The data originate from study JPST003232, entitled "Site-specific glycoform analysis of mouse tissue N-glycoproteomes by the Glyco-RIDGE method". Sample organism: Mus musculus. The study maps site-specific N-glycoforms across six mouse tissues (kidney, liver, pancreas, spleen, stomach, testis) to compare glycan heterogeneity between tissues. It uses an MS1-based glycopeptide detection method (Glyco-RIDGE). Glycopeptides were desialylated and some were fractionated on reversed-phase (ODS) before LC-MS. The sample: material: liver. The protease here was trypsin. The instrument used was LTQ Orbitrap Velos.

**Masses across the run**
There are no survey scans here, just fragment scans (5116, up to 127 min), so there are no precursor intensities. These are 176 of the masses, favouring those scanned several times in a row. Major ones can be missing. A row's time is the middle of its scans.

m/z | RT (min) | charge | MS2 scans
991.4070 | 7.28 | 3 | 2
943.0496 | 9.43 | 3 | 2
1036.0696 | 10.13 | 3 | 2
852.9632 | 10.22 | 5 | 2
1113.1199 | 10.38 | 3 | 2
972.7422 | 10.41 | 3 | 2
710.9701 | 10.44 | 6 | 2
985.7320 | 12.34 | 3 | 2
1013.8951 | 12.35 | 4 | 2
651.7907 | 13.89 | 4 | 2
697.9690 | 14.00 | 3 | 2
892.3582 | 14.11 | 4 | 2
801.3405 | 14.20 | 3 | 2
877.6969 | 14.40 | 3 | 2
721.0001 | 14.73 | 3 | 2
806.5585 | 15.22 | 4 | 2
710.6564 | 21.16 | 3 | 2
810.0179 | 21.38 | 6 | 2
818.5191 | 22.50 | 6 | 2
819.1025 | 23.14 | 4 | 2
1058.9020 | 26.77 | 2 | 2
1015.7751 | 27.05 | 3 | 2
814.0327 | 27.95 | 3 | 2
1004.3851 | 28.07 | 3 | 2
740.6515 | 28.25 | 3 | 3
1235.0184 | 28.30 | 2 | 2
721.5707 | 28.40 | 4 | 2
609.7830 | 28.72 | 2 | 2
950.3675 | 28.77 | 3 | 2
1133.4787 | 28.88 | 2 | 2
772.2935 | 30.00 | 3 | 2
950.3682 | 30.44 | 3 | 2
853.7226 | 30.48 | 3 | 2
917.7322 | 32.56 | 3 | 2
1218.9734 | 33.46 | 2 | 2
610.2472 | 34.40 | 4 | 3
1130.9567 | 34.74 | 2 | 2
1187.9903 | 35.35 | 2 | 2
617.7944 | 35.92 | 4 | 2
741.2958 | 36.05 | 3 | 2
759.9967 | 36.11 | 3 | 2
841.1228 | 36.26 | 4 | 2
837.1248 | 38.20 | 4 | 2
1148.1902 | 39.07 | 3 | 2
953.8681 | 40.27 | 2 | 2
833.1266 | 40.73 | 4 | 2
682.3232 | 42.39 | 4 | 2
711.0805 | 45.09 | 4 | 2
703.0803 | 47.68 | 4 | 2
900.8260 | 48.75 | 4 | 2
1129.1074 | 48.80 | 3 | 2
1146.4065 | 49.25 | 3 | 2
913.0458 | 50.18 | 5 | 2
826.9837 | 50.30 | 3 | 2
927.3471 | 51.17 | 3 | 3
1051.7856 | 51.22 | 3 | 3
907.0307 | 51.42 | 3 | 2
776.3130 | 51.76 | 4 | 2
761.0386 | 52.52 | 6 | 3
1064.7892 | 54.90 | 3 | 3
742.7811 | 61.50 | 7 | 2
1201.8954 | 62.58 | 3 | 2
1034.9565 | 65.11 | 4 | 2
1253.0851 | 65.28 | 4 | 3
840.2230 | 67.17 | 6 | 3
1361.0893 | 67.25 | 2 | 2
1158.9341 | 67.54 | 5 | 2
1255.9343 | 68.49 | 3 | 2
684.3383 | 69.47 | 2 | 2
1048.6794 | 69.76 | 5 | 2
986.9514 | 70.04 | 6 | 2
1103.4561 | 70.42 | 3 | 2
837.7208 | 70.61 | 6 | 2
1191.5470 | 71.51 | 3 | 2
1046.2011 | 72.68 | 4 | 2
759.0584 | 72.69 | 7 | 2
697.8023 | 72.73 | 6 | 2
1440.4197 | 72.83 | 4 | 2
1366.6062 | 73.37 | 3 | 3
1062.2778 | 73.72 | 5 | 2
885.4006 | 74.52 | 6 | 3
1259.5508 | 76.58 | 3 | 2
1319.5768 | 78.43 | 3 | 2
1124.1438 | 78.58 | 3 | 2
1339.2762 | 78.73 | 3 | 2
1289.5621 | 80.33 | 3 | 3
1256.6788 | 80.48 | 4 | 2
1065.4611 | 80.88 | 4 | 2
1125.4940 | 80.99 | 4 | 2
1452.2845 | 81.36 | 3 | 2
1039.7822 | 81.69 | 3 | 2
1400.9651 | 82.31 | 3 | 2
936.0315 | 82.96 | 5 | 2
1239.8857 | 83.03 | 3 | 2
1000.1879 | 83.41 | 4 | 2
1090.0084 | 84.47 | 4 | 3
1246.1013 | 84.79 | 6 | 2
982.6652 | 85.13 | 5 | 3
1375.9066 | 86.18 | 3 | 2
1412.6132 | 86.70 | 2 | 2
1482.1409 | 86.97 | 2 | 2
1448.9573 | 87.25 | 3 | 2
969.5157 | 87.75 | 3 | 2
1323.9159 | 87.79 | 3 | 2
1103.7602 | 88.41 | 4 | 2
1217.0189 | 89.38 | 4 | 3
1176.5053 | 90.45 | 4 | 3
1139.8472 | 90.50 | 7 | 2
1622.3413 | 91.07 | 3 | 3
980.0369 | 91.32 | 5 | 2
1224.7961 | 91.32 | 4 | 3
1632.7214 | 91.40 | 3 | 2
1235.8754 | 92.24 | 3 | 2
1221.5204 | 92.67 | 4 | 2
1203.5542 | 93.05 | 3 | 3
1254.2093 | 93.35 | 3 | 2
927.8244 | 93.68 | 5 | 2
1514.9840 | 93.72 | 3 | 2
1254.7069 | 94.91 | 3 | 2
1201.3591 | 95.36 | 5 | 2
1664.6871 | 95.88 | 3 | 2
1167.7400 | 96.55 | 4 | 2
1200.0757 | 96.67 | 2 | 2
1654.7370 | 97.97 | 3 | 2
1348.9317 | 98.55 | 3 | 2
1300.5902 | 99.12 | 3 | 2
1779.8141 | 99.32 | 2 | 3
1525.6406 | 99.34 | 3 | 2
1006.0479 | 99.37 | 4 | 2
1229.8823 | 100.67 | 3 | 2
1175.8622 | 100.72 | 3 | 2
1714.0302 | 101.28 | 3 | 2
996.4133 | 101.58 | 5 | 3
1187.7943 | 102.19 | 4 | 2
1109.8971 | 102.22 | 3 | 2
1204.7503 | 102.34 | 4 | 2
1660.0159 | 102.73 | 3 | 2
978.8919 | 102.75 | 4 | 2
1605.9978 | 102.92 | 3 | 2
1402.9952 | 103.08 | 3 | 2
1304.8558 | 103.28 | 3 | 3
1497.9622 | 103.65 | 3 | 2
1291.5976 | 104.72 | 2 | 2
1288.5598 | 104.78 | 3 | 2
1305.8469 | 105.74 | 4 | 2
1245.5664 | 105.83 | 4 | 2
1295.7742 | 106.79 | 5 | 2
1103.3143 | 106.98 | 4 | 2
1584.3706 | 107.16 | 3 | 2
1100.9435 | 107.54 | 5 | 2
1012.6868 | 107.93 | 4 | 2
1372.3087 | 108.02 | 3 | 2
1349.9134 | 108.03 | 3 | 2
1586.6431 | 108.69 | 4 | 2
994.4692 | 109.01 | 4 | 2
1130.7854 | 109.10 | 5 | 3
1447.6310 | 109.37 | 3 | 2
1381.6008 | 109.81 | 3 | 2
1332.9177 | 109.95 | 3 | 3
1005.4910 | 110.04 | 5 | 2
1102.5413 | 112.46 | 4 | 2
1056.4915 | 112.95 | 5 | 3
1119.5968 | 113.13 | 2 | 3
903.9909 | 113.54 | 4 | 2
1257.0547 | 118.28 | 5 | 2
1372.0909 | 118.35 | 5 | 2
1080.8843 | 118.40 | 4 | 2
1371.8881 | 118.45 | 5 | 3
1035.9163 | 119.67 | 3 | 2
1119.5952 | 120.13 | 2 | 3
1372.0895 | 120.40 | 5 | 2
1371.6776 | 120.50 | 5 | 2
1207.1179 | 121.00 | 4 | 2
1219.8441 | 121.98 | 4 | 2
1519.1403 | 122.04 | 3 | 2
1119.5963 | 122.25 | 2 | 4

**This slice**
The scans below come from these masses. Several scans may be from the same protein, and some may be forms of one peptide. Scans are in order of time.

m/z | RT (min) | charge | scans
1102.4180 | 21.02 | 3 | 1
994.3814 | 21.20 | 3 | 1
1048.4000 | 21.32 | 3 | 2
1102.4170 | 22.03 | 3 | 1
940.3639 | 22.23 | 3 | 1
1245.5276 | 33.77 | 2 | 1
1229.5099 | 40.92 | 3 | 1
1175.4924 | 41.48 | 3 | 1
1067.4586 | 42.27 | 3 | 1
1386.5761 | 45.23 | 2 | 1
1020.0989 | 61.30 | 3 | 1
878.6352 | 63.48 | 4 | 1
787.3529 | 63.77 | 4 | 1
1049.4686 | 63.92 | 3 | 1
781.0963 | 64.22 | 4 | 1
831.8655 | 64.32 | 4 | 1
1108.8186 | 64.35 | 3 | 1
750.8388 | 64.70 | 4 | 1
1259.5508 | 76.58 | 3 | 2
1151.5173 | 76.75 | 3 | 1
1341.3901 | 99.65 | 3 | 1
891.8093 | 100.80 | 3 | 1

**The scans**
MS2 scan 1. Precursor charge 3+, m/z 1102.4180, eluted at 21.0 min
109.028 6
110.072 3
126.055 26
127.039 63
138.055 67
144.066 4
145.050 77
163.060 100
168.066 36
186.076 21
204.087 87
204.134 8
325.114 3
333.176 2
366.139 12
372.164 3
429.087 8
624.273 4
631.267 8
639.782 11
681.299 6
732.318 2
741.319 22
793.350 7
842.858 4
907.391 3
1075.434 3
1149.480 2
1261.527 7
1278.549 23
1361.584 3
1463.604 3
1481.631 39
Identified fragments: 204.13 y2 +GK; 333.18 y3 +E; 793.35 y8; 907.39 y9 +N; 372.16 b3 +FSH; 1075.43 b10; 138.06 ox HexNAc fragment; 144.07 ox HexNAc fragment; 168.07 ox HexNAc-2H2O; 186.08 ox HexNAc-H2O; 204.09 ox HexNAc; 366.14 ox HexHexNAc; 639.78 Y0²⁺; 741.32 Y1²⁺; 842.86 Y2²⁺; 1278.55 Y0; 1481.63 Y1; 110.07 imm(H)
Match: FSHN(HexNAc2Hex10)GTC(cam)AAEGK, probability 90%
Source protein: Complement factor I (Cfi, Q61129)

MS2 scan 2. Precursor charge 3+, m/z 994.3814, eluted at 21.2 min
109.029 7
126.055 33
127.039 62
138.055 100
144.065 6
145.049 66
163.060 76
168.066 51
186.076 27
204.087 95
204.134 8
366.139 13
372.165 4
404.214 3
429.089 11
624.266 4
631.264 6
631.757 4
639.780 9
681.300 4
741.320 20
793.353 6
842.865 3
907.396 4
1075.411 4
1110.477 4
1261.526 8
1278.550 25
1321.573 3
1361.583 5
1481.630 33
Identified fragments: 204.13 y2 +GK; 404.21 y4 +AE; 793.35 y8; 907.40 y9 +N; 372.17 b3 +FSH; 1075.41 b10; 138.06 ox HexNAc fragment; 144.07 ox HexNAc fragment; 168.07 ox HexNAc-2H2O; 186.08 ox HexNAc-H2O; 204.09 ox HexNAc; 366.14 ox HexHexNAc; 639.78 Y0²⁺; 741.32 Y1²⁺; 842.87 Y2²⁺; 1278.55 Y0; 1481.63 Y1
Match: FSHN(HexNAc2Hex8)GTC(cam)AAEGK, probability 90%
Source protein: Complement factor I (Cfi, Q61129)

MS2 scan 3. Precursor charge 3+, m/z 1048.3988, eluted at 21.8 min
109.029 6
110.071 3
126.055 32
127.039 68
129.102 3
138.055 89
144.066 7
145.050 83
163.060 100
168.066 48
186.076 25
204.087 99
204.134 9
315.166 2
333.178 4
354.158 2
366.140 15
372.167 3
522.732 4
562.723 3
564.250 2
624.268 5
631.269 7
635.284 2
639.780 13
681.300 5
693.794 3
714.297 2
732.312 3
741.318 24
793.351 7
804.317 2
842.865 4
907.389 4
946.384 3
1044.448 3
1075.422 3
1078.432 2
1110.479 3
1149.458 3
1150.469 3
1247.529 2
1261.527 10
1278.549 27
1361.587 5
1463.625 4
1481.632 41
Identified fragments: 204.13 y2 +GK; 333.18 y3 +E; 635.28 y6 +C(cam)AA; 793.35 y8 +GT; 907.39 y9 +N; 1044.45 y10 +H; 522.73 y10²⁺; 372.17 b3 +FSH; 804.32 b7; 946.38 b9 +AA; 1075.42 b10 +E; 129.10 y1-H2O; 315.17 y3-H2O; 354.16 b3-H2O; 138.06 ox HexNAc fragment; 144.07 ox HexNAc fragment; 168.07 ox HexNAc-2H2O; 186.08 ox HexNAc-H2O; 204.09 ox HexNAc; 366.14 ox HexHexNAc; 639.78 Y0²⁺; 741.32 Y1²⁺; 842.87 Y2²⁺; 1278.55 Y0; 1481.63 Y1; 110.07 imm(H)
Match: FSHN(HexNAc2Hex9)GTC(cam)AAEGK, probability 90%
Source protein: Complement factor I (Cfi, Q61129)

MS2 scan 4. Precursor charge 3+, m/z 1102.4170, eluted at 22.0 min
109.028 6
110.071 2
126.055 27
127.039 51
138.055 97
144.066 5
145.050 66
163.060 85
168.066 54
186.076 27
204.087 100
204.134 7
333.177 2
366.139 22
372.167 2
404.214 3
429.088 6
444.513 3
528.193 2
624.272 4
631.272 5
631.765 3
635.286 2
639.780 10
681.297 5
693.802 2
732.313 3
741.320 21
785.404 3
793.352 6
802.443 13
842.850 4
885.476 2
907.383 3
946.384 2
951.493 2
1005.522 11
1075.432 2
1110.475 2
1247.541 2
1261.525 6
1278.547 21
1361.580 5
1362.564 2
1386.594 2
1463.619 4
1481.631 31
Identified fragments: 204.13 y2 +GK; 333.18 y3 +E; 404.21 y4 +A; 635.29 y6 +C(cam)A; 793.35 y8 +GT; 372.17 b3 +FSH; 946.38 b9; 1075.43 b10 +E; 138.06 ox HexNAc fragment; 144.07 ox HexNAc fragment; 168.07 ox HexNAc-2H2O; 186.08 ox HexNAc-H2O; 204.09 ox HexNAc; 366.14 ox HexHexNAc; 528.19 ox Hex2HexNAc; 639.78 Y0²⁺; 741.32 Y1²⁺; 1278.55 Y0; 1481.63 Y1; 110.07 imm(H)
Match: FSHN(HexNAc2Hex10)GTC(cam)AAEGK, probability 90%
Source protein: Complement factor I (Cfi, Q61129)

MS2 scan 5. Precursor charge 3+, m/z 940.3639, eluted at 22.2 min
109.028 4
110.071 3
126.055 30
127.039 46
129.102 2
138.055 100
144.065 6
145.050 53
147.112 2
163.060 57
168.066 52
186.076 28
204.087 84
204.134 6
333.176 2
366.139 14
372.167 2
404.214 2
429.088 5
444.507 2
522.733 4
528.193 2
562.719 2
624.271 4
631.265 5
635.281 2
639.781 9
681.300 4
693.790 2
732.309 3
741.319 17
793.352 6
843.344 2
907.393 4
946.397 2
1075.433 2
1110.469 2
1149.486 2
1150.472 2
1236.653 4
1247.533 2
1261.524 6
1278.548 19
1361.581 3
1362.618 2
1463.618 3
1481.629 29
Identified fragments: 147.11 y1 +K; 204.13 y2 +G; 333.18 y3 +E; 404.21 y4 +A; 635.28 y6 +C(cam)A; 793.35 y8 +GT; 907.39 y9 +N; 522.73 y10²⁺ +H; 372.17 b3 +FSH; 946.40 b9; 1075.43 b10 +E; 129.10 y1-H2O; 138.06 ox HexNAc fragment; 144.07 ox HexNAc fragment; 168.07 ox HexNAc-2H2O; 186.08 ox HexNAc-H2O; 204.09 ox HexNAc; 366.14 ox HexHexNAc; 528.19 ox Hex2HexNAc; 639.78 Y0²⁺; 741.32 Y1²⁺; 1278.55 Y0; 1481.63 Y1; 110.07 imm(H)
Match: FSHN(HexNAc2Hex7)GTC(cam)AAEGK, probability 90%
Source protein: Complement factor I (Cfi, Q61129)

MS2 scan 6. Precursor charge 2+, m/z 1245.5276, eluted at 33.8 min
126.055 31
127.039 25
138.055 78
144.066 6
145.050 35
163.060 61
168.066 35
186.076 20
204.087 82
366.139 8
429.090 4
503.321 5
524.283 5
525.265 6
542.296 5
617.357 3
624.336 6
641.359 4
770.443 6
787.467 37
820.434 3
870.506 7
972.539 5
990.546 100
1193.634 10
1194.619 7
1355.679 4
Identified fragments: 503.32 y5; 617.36 y6 +N; 542.30 b6; 641.36 b7 +V; 524.28 b6-H2O; 525.27 b6-NH3; 624.34 b7-NH3; 138.06 ox HexNAc fragment; 144.07 ox HexNAc fragment; 168.07 ox HexNAc-2H2O; 186.08 ox HexNAc-H2O; 204.09 ox HexNAc; 366.14 ox HexHexNAc; 787.47 Y0; 990.55 Y1; 1193.63 Y2; 1355.68 Y3
Match: AVN(HexNAc2Hex8)GSLVK, probability 90%
Source protein: Complement component C8 beta chain (C8b, Q8BH35)

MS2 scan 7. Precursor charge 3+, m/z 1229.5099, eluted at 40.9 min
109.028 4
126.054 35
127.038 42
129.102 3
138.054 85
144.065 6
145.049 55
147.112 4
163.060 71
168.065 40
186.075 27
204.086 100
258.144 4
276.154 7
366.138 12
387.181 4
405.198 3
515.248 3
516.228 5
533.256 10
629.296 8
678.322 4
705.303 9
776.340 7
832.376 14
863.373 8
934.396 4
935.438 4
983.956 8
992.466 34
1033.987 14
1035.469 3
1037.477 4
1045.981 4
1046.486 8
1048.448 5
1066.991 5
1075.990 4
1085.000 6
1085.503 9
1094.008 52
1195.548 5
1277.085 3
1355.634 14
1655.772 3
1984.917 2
Identified fragments: 147.11 y1 +K; 276.15 y2 +E; 405.20 y3 +E; 533.26 y4 +Q; 705.30 y6 +GD; 776.34 y7 +A; 863.37 y8 +S; 934.40 y9 +A; 1048.45 y10 +N; 1355.63 y13 +PPL; 678.32 y13²⁺; 935.44 y18²⁺; 629.30 b6; 129.10 y1-H2O; 258.14 y2-H2O; 387.18 y3-H2O; 515.25 y4-H2O; 516.23 y4-NH3; 138.05 ox HexNAc fragment; 144.07 ox HexNAc fragment; 168.07 ox HexNAc-2H2O; 186.08 ox HexNAc-H2O; 204.09 ox HexNAc; 366.14 ox HexHexNAc; 992.47 Y0²⁺; 1094.01 Y1²⁺; 1195.55 Y2²⁺
Match: NGTRAEPPLNASAGDQEEK plus an N-glycan of composition HexNAc2Hex8 (+1702.581 Da), site not determined, probability 90%
Source protein: Hypoxia up-regulated protein 1 (Hyou1, Q9JKR6)

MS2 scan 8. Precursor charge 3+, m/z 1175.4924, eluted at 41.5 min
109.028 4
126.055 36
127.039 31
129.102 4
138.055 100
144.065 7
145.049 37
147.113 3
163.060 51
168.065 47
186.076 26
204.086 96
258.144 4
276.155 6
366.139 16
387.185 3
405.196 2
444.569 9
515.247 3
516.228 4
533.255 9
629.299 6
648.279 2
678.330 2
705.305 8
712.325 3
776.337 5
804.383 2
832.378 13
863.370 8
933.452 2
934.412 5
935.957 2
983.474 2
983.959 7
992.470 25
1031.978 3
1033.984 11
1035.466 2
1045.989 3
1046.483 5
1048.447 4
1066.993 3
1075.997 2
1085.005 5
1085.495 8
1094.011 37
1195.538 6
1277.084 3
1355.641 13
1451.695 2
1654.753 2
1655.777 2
Identified fragments: 147.11 y1 +K; 276.16 y2 +E; 405.20 y3 +E; 533.26 y4 +Q; 648.28 y5 +D; 705.31 y6 +G; 776.34 y7 +A; 863.37 y8 +S; 934.41 y9 +A; 1048.45 y10 +N; 1355.64 y13 +PPL; 678.33 y13²⁺; 629.30 b6; 1451.70 b15; 129.10 y1-H2O; 258.14 y2-H2O; 387.19 y3-H2O; 515.25 y4-H2O; 516.23 y4-NH3; 138.06 ox HexNAc fragment; 144.07 ox HexNAc fragment; 168.07 ox HexNAc-2H2O; 186.08 ox HexNAc-H2O; 204.09 ox HexNAc; 366.14 ox HexHexNAc; 992.47 Y0²⁺; 1094.01 Y1²⁺; 1195.54 Y2²⁺
Match: NGTRAEPPLNASAGDQEEK, carrying an N-glycan of composition HexNAc2Hex7 (+1540.529 Da) at an undetermined site, probability 90%
Source protein: Hypoxia up-regulated protein 1 (Hyou1, Q9JKR6)

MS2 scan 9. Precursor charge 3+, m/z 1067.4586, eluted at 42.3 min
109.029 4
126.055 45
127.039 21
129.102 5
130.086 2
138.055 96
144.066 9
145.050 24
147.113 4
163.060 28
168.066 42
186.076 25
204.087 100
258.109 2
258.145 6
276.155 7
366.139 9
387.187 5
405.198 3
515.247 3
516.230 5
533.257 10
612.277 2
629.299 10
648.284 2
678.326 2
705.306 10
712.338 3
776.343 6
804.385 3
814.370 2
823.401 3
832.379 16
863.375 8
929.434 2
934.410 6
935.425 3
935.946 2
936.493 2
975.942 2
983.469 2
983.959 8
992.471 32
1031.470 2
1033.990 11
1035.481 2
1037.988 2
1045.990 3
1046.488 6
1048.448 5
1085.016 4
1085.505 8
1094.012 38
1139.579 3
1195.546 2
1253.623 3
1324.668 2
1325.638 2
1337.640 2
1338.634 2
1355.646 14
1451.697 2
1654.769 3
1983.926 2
Identified fragments: 147.11 y1 +K; 276.16 y2 +E; 405.20 y3 +E; 533.26 y4 +Q; 648.28 y5 +D; 705.31 y6 +G; 776.34 y7 +A; 863.38 y8 +S; 934.41 y9 +A; 1048.45 y10 +N; 1355.65 y13 +PPL; 678.33 y13²⁺; 629.30 b6; 823.40 b8 +PP; 936.49 b9 +L; 1451.70 b15; 129.10 y1-H2O; 130.09 y1-NH3; 258.15 y2-H2O; 387.19 y3-H2O; 515.25 y4-H2O; 516.23 y4-NH3; 1337.64 y13-H2O; 612.28 b6-NH3; 138.06 ox HexNAc fragment; 144.07 ox HexNAc fragment; 168.07 ox HexNAc-2H2O; 186.08 ox HexNAc-H2O; 204.09 ox HexNAc; 366.14 ox HexHexNAc; 992.47 Y0²⁺; 1094.01 Y1²⁺; 1195.55 Y2²⁺; 1983.93 Y0; 258.11 int QE; 1338.63 y13-H2O+i
Match: NGTRAEPPLNASAGDQEEK with an N-glycan of composition HexNAc2Hex5 (+1216.423 Da); the site is not settled, probability 90%
Source protein: Hypoxia up-regulated protein 1 (Hyou1, Q9JKR6)

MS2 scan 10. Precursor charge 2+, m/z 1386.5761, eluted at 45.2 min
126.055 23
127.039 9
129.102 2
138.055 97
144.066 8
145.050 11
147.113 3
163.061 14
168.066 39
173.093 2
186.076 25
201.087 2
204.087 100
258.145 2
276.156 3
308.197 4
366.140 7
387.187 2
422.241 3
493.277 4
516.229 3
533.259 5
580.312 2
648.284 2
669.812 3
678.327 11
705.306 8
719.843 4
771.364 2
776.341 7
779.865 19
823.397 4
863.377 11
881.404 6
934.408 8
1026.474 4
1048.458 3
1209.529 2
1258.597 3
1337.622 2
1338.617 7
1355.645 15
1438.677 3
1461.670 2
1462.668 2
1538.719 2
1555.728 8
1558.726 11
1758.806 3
Identified fragments: 147.11 y1 +K; 276.16 y2 +E; 533.26 y4 +QE; 648.28 y5 +D; 705.31 y6 +G; 776.34 y7 +A; 863.38 y8 +S; 934.41 y9 +A; 1048.46 y10 +N; 1258.60 y12 +PL; 1355.65 y13 +P; 678.33 y13²⁺; 201.09 b2 +AE; 129.10 y1-H2O; 258.15 y2-H2O; 387.19 y3-H2O; 516.23 y4-NH3; 1337.62 y13-H2O; 1338.62 y13-NH3; 669.81 y13-NH3²⁺; 173.09 a2; 138.06 ox HexNAc fragment; 144.07 ox HexNAc fragment; 168.07 ox HexNAc-2H2O; 186.08 ox HexNAc-H2O; 204.09 ox HexNAc; 366.14 ox HexHexNAc; 1555.73 Y0; 1758.81 Y1; 308.20 int PPL; 422.24 int PPLN; 493.28 int PPLNA; 580.31 int PPLNAS
Match: AEPPLN(HexNAc2Hex5)ASAGDQEEK, probability 90%
Source protein: Hypoxia up-regulated protein 1 (Hyou1, Q9JKR6)

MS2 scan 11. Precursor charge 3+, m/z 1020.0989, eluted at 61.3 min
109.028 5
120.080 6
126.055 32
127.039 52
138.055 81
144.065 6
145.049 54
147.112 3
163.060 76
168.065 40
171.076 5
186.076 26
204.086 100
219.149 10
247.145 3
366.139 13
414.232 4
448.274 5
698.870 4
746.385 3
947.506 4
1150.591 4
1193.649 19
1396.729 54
Identified fragments: 147.11 y1 +K; 448.27 y4 +TTV; 947.51 y9; 247.15 b2 +VF; 746.39 b7; 219.15 a2; 138.06 ox HexNAc fragment; 144.07 ox HexNAc fragment; 168.07 ox HexNAc-2H2O; 186.08 ox HexNAc-H2O; 204.09 ox HexNAc; 366.14 ox HexHexNAc; 698.87 Y1²⁺; 1193.65 Y0; 1396.73 Y1; 120.08 imm(F)
Match: VFGSQN(HexNAc2Hex9)LTTVK, probability 90%
Source protein: Hypoxia up-regulated protein 1 (Hyou1, Q9JKR6)

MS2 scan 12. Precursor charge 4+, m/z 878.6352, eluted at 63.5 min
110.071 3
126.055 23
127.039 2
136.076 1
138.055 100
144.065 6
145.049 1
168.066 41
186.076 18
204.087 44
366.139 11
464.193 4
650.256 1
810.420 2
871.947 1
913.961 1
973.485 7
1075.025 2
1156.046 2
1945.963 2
Identified fragments: none made
Match: none found

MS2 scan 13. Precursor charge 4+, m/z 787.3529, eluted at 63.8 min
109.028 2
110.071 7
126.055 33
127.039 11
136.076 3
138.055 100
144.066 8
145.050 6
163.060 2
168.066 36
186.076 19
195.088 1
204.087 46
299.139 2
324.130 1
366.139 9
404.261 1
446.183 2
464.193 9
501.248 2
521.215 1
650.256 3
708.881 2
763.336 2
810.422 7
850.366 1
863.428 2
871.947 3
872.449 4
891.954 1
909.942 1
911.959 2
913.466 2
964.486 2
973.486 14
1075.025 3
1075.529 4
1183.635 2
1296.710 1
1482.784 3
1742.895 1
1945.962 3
Identified fragments: 404.26 y3 +TRK; 708.88 y12²⁺; 464.19 b3 +YYH; 521.22 b4 +G; 650.26 b5 +E; 763.34 b6 +L; 850.37 b7 +S; 446.18 b3-H2O; 299.14 a2; 138.06 ox HexNAc fragment; 144.07 ox HexNAc fragment; 168.07 ox HexNAc-2H2O; 186.08 ox HexNAc-H2O; 204.09 ox HexNAc; 366.14 ox HexHexNAc; 871.95 Y0²⁺; 973.49 Y1²⁺; 1075.03 Y2²⁺; 1742.90 Y0; 1945.96 Y1; 195.09 int HG; 324.13 int HGE; 110.07 imm(H); 136.08 imm(Y); 872.45 Y0²⁺+i; 1075.53 Y2²⁺+i
Match: YYHGELSYLNVTRK with an N-glycan of about 1404 Da, composition not settled, probability 90%
Source protein: Cathepsin D (Ctsd, P18242)

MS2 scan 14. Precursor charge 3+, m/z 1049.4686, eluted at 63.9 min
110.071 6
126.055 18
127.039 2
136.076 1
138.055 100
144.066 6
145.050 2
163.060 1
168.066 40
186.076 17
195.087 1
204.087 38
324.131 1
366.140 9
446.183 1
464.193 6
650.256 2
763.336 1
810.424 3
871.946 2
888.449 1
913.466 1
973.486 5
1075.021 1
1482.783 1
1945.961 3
Identified fragments: 464.19 b3 +YYH; 650.26 b5 +GE; 763.34 b6 +L; 446.18 b3-H2O; 138.06 ox HexNAc fragment; 144.07 ox HexNAc fragment; 168.07 ox HexNAc-2H2O; 186.08 ox HexNAc-H2O; 204.09 ox HexNAc; 366.14 ox HexHexNAc; 871.95 Y0²⁺; 973.49 Y1²⁺; 1075.02 Y2²⁺; 1945.96 Y1; 195.09 int HG; 324.13 int HGE; 110.07 imm(H); 136.08 imm(Y)
Match: YYHGELSYLNVTRK plus an N-glycan near 1404 Da; its composition is open, probability 90%
Source protein: Cathepsin D (Ctsd, P18242)

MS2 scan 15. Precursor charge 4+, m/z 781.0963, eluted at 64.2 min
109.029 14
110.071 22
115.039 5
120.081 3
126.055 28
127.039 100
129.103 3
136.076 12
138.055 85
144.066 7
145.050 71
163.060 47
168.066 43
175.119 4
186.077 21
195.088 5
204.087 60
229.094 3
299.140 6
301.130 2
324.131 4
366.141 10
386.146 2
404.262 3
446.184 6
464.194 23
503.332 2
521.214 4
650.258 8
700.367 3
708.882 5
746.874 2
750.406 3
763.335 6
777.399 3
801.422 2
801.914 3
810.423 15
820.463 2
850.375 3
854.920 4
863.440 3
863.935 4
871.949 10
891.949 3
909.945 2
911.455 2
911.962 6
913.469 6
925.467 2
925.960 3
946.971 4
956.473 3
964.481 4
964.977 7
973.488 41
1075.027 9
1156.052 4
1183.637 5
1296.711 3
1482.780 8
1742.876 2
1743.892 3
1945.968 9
Identified fragments: 404.26 y3 +TRK; 503.33 y4 +V; 708.88 y12²⁺; 464.19 b3 +YYH; 521.21 b4 +G; 650.26 b5 +E; 850.38 b7 +LS; 129.10 y1-H2O; 700.37 y12-NH3²⁺; 446.18 b3-H2O; 299.14 a2; 138.06 ox HexNAc fragment; 144.07 ox HexNAc fragment; 168.07 ox HexNAc-2H2O; 186.08 ox HexNAc-H2O; 204.09 ox HexNAc; 366.14 ox HexHexNAc; 871.95 Y0²⁺; 973.49 Y1²⁺; 1075.03 Y2²⁺; 1156.05 Y3²⁺; 1742.88 Y0; 1945.97 Y1; 195.09 int HG; 301.13 int YH; 324.13 int HGE; 110.07 imm(H); 136.08 imm(Y); 1743.89 Y0+i
Match: YYHGELSYLN(HexNAc2Hex6)VTRK, probability 90%
Source protein: Cathepsin D (Ctsd, P18242)

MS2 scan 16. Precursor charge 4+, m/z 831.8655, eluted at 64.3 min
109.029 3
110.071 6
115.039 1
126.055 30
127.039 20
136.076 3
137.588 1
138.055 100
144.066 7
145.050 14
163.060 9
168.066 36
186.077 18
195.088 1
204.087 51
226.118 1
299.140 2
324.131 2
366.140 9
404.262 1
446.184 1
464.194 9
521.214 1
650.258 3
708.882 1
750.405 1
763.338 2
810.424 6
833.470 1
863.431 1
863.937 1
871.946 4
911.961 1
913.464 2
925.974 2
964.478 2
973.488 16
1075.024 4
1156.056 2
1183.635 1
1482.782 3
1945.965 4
Identified fragments: 404.26 y3 +TRK; 708.88 y12²⁺; 464.19 b3 +YYH; 521.21 b4 +G; 650.26 b5 +E; 763.34 b6 +L; 446.18 b3-H2O; 299.14 a2; 138.06 ox HexNAc fragment; 144.07 ox HexNAc fragment; 168.07 ox HexNAc-2H2O; 186.08 ox HexNAc-H2O; 204.09 ox HexNAc; 366.14 ox HexHexNAc; 871.95 Y0²⁺; 973.49 Y1²⁺; 1075.02 Y2²⁺; 1156.06 Y3²⁺; 1945.97 Y1; 195.09 int HG; 324.13 int HGE; 110.07 imm(H); 136.08 imm(Y)
Match: YYHGELSYLN(HexNAc3Hex6)VTRK, probability 90%
Source protein: Cathepsin D (Ctsd, P18242)

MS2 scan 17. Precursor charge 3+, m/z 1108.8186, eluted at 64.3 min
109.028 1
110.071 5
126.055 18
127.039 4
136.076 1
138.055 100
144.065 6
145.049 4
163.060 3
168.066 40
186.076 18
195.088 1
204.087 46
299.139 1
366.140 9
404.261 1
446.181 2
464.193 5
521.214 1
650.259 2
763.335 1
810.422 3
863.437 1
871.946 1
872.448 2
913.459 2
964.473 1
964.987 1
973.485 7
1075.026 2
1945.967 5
Identified fragments: 404.26 y3 +TRK; 464.19 b3 +YYH; 521.21 b4 +G; 650.26 b5 +E; 763.34 b6 +L; 446.18 b3-H2O; 299.14 a2; 138.06 ox HexNAc fragment; 144.07 ox HexNAc fragment; 168.07 ox HexNAc-2H2O; 186.08 ox HexNAc-H2O; 204.09 ox HexNAc; 366.14 ox HexHexNAc; 871.95 Y0²⁺; 973.49 Y1²⁺; 1075.03 Y2²⁺; 1945.97 Y1; 195.09 int HG; 110.07 imm(H); 136.08 imm(Y); 872.45 Y0²⁺+i
Match: YYHGELSYLN(HexNAc3Hex6)VTRK, probability 90%
Source protein: Cathepsin D (Ctsd, P18242)

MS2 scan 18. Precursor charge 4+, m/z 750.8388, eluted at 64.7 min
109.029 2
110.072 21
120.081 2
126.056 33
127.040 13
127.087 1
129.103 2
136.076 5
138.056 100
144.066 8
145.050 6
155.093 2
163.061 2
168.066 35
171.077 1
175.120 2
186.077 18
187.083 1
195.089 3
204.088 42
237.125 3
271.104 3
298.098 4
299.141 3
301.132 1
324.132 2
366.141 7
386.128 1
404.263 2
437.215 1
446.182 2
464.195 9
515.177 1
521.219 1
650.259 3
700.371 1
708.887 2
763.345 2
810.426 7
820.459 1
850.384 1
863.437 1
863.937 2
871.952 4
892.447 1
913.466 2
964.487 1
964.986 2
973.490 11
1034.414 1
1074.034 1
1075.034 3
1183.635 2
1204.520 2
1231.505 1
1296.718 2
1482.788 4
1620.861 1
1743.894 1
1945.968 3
Identified fragments: 404.26 y3 +TRK; 708.89 y12²⁺; 464.20 b3 +YYH; 521.22 b4 +G; 650.26 b5 +E; 763.35 b6 +L; 850.38 b7 +S; 129.10 y1-H2O; 700.37 y12-NH3²⁺; 446.18 b3-H2O; 299.14 a2; 138.06 ox HexNAc fragment; 144.07 ox HexNAc fragment; 168.07 ox HexNAc-2H2O; 186.08 ox HexNAc-H2O; 204.09 ox HexNAc; 366.14 ox HexHexNAc; 871.95 Y0²⁺; 973.49 Y1²⁺; 1075.03 Y2²⁺; 1945.97 Y1; 195.09 int HG; 301.13 int YH; 324.13 int HGE; 437.22 int HGEL; 110.07 imm(H); 136.08 imm(Y)
Match: YYHGELSYLN(HexNAc3Hex4)VTRK, probability 90%
Source protein: Cathepsin D (Ctsd, P18242)

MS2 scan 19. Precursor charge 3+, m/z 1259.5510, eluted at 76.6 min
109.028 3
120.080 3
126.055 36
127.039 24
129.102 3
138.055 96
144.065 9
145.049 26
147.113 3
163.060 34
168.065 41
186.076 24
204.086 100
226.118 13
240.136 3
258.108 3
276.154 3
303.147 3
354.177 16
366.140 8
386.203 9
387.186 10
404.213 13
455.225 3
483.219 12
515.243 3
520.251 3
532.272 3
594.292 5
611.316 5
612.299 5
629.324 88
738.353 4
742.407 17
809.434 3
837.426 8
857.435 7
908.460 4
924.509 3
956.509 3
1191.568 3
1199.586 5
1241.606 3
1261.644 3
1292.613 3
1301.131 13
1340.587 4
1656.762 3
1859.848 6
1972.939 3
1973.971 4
Identified fragments: 147.11 y1 +K; 276.15 y2 +E; 404.21 y3 +Q; 532.27 y4 +Q; 629.32 y5 +P; 742.41 y6 +I; 857.44 y7 +D; 956.51 y8 +V; 1261.64 y11 +TGF; 520.25 b4; 738.35 b6 +FA; 837.43 b7 +V; 908.46 b8 +A; 1656.76 b15; 129.10 y1-H2O; 386.20 y3-H2O; 387.19 y3-NH3; 515.24 y4-NH3; 611.32 y5-H2O; 612.30 y5-NH3; 303.15 b2-NH3; 809.43 a7; 138.06 ox HexNAc fragment; 144.07 ox HexNAc fragment; 168.07 ox HexNAc-2H2O; 186.08 ox HexNAc-H2O; 204.09 ox HexNAc; 366.14 ox HexHexNAc; 1199.59 Y0²⁺; 1301.13 Y1²⁺; 226.12 int PQ; 258.11 int QE; 354.18 int PQQ; 483.22 int PQQE; 120.08 imm(F)
Match: YRAEFAVAN(HexNAc2Hex6)DTGFVDIPQQEK, probability 90%
Source protein: Procathepsin L (Ctsl, P06797)

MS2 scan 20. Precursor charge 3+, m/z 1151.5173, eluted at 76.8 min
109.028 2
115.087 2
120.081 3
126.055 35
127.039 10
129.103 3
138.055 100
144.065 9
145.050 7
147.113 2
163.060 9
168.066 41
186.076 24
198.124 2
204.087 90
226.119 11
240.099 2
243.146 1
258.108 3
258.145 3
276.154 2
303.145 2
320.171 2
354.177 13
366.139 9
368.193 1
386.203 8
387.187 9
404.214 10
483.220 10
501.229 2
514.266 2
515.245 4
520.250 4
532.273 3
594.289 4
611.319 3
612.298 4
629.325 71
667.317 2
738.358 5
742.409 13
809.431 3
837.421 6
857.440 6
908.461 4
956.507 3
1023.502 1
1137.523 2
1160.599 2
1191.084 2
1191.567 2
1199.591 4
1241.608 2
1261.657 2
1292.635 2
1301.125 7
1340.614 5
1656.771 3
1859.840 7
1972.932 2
Identified fragments: 147.11 y1 +K; 276.15 y2 +E; 404.21 y3 +Q; 532.27 y4 +Q; 629.33 y5 +P; 742.41 y6 +I; 857.44 y7 +D; 956.51 y8 +V; 1160.60 y10 +GF; 1261.66 y11 +T; 320.17 b2 +YR; 520.25 b4 +AE; 667.32 b5 +F; 738.36 b6 +A; 837.42 b7 +V; 908.46 b8 +A; 1137.52 b10 +ND; 1656.77 b15; 129.10 y1-H2O; 258.15 y2-H2O; 386.20 y3-H2O; 387.19 y3-NH3; 514.27 y4-H2O; 515.25 y4-NH3; 611.32 y5-H2O; 612.30 y5-NH3; 303.15 b2-NH3; 809.43 a7; 138.06 ox HexNAc fragment; 144.07 ox HexNAc fragment; 168.07 ox HexNAc-2H2O; 186.08 ox HexNAc-H2O; 204.09 ox HexNAc; 366.14 ox HexHexNAc; 1199.59 Y0²⁺; 1301.13 Y1²⁺; 198.12 int PQ-CO; 226.12 int PQ; 240.10 int QE-H2O; 258.11 int QE; 354.18 int PQQ; 483.22 int PQQE; 120.08 imm(F)
Match: YRAEFAVAN(HexNAc2Hex4)DTGFVDIPQQEK, probability 90%
Source protein: Procathepsin L (Ctsl, P06797)

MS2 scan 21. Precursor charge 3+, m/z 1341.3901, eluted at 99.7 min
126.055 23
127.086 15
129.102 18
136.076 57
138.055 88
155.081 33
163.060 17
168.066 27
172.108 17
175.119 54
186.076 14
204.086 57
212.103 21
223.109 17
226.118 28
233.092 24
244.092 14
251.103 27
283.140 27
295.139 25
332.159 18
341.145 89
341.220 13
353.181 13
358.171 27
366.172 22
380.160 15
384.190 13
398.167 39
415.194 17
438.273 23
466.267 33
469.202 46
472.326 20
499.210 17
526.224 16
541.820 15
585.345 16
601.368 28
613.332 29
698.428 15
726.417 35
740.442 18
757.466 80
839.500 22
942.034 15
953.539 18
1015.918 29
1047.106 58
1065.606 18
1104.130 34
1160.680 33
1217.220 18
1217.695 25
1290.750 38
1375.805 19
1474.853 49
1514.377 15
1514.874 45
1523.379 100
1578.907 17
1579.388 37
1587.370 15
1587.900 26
Identified fragments: 175.12 y1 +R; 472.33 y4 +LIA; 601.37 y5 +E; 757.47 y6 +R; 541.82 y9²⁺ +PLD; 942.03 y17²⁺; 1047.11 y19²⁺ +PI; 1104.13 y20²⁺ +N; 1160.68 y21²⁺ +I; 1217.22 y22²⁺ +I; 1290.75 y23²⁺ +F; 1375.81 y25²⁺ +GI; 1474.85 y27²⁺ +PT; 1523.38 y28²⁺ +P; 1587.90 y29²⁺ +Q(deam); 251.10 b2 +YS; 740.44 y6-NH3; 1065.61 y9-NH3; 1514.38 y28-H2O²⁺; 1514.87 y28-NH3²⁺; 1578.91 y29-H2O²⁺; 1579.39 y29-NH3²⁺; 233.09 b2-H2O; 332.16 b3-H2O; 223.11 a2; 127.09 int GP-CO; 155.08 int GP; 212.10 int NP; 226.12 int PGA; 244.09 int GAD; 283.14 int GPGA; 341.15 int PGAD; 341.22 int IIN; 353.18 int PPTG; 438.27 int IINP; 466.27 int PPTGI; 613.33 int PPTGIF; 136.08 imm(Y)
Match: YSVTGPGADQ(deam)PPTGIFIINPISGQLSVTKPLDRELIAR, probability 90%
Source protein: Cadherin-2 (Cdh2, P15116)

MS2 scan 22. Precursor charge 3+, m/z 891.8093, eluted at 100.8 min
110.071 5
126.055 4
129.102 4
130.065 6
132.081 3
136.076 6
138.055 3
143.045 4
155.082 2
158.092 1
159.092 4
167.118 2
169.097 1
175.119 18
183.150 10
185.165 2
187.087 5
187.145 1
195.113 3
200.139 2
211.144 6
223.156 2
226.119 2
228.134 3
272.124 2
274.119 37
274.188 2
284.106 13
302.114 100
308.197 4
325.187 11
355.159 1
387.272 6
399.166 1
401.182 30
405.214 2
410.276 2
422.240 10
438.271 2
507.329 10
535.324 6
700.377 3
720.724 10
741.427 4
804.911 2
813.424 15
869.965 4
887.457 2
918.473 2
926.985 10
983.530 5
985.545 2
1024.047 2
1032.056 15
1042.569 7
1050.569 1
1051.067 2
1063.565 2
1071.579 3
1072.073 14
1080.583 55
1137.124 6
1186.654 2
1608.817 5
Identified fragments: 175.12 y1 +R; 274.19 y2 +V; 387.27 y3 +L; 741.43 y6 +PQE; 985.55 y8 +PF; 1042.57 y9 +G; 700.38 y12²⁺ +NSR; 813.42 y14²⁺ +PE; 869.97 y15²⁺ +L; 926.99 y16²⁺ +N; 983.53 y17²⁺ +I; 1032.06 y18²⁺ +P; 1080.58 y19²⁺ +P; 1137.12 y20²⁺ +I; 1186.65 y21²⁺ +V; 302.11 b2 +DW; 401.18 b3 +V; 158.09 y1-NH3; 1608.82 y14-NH3; 804.91 y14-NH3²⁺; 1071.58 y19-H2O²⁺; 1072.07 y19-NH3²⁺; 284.11 b2-H2O; 918.47 b8-NH3; 274.12 a2; 155.08 int GP; 167.12 int PP-CO; 183.15 int IP-CO; 195.11 int PP; 200.14 int IN-CO; 211.14 int IP; 226.12 int PQ; 228.13 int IN; 308.20 int IPP; 325.19 int PIN; 355.16 int PQE; 422.24 int PPIN; 438.27 int PINL; 535.32 int PPINL; 159.09 imm(W)
Match: DWVIPPINLPENSRGPFPQELVR, probability 99%
Source protein: Cadherin-2 (Cdh2, P15116)

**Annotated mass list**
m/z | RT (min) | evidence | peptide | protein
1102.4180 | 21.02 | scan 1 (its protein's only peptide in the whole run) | FSHN(HexNAc2Hex10)GTC(cam)AAEGK | Cfi (rests on one peptide)
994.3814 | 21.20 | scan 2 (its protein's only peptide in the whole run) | FSHN(HexNAc2Hex8)GTC(cam)AAEGK | Cfi (rests on one peptide)
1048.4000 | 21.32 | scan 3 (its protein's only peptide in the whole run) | FSHN(HexNAc2Hex9)GTC(cam)AAEGK | Cfi (rests on one peptide)
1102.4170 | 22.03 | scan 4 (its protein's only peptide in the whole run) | FSHN(HexNAc2Hex10)GTC(cam)AAEGK | Cfi (rests on one peptide)
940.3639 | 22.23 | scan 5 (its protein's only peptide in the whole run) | FSHN(HexNAc2Hex7)GTC(cam)AAEGK | Cfi (rests on one peptide)
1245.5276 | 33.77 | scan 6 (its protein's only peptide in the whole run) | AVN(HexNAc2Hex8)GSLVK | C8b (rests on one peptide)
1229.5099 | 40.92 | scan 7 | NGTRAEPPLNASAGDQEEK + an N-glycan of composition HexNAc2Hex8 (+1702.581 Da) (site open) | Hyou1
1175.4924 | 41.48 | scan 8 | NGTRAEPPLNASAGDQEEK, carrying an N-glycan of composition HexNAc2Hex7 (+1540.529 Da) at an undetermined site | Hyou1
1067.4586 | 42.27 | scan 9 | NGTRAEPPLNASAGDQEEK with an N-glycan of composition HexNAc2Hex5 (+1216.423 Da); the site is not settled | Hyou1
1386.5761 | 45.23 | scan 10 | AEPPLN(HexNAc2Hex5)ASAGDQEEK | Hyou1
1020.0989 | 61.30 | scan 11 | VFGSQN(HexNAc2Hex9)LTTVK | Hyou1
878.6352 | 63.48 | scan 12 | not assigned | -
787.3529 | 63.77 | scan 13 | YYHGELSYLNVTRK, glycosylated (about 1404 Da of glycan, composition uncertain) | Ctsd
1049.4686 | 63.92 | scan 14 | YYHGELSYLNVTRK plus an N-glycan near 1404 Da; its composition is open | Ctsd
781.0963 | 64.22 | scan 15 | YYHGELSYLN(HexNAc2Hex6)VTRK | Ctsd
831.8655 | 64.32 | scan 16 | YYHGELSYLN(HexNAc3Hex6)VTRK | Ctsd
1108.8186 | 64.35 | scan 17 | YYHGELSYLN(HexNAc3Hex6)VTRK | Ctsd
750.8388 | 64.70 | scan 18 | YYHGELSYLN(HexNAc3Hex4)VTRK | Ctsd
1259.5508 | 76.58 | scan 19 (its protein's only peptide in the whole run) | YRAEFAVAN(HexNAc2Hex6)DTGFVDIPQQEK | Ctsl (rests on one peptide)
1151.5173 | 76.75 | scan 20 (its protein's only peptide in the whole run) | YRAEFAVAN(HexNAc2Hex4)DTGFVDIPQQEK | Ctsl (rests on one peptide)
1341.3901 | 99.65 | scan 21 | YSVTGPGADQ(deam)PPTGIFIINPISGQLSVTKPLDRELIAR | Cdh2
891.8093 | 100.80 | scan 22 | DWVIPPINLPENSRGPFPQELVR | Cdh2

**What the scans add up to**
- Scans 7, 8, 9, 10 and 11: 3 peptides of Hypoxia up-regulated protein 1 (Hyou1, Q9JKR6). These scans cover residues 510-520 and 922-940 of its 999 residues.
- Scans 21 and 22: 2 peptides of Cadherin-2 (Cdh2, P15116). These scans cover residues 160-182 and 195-232 of its 906 residues.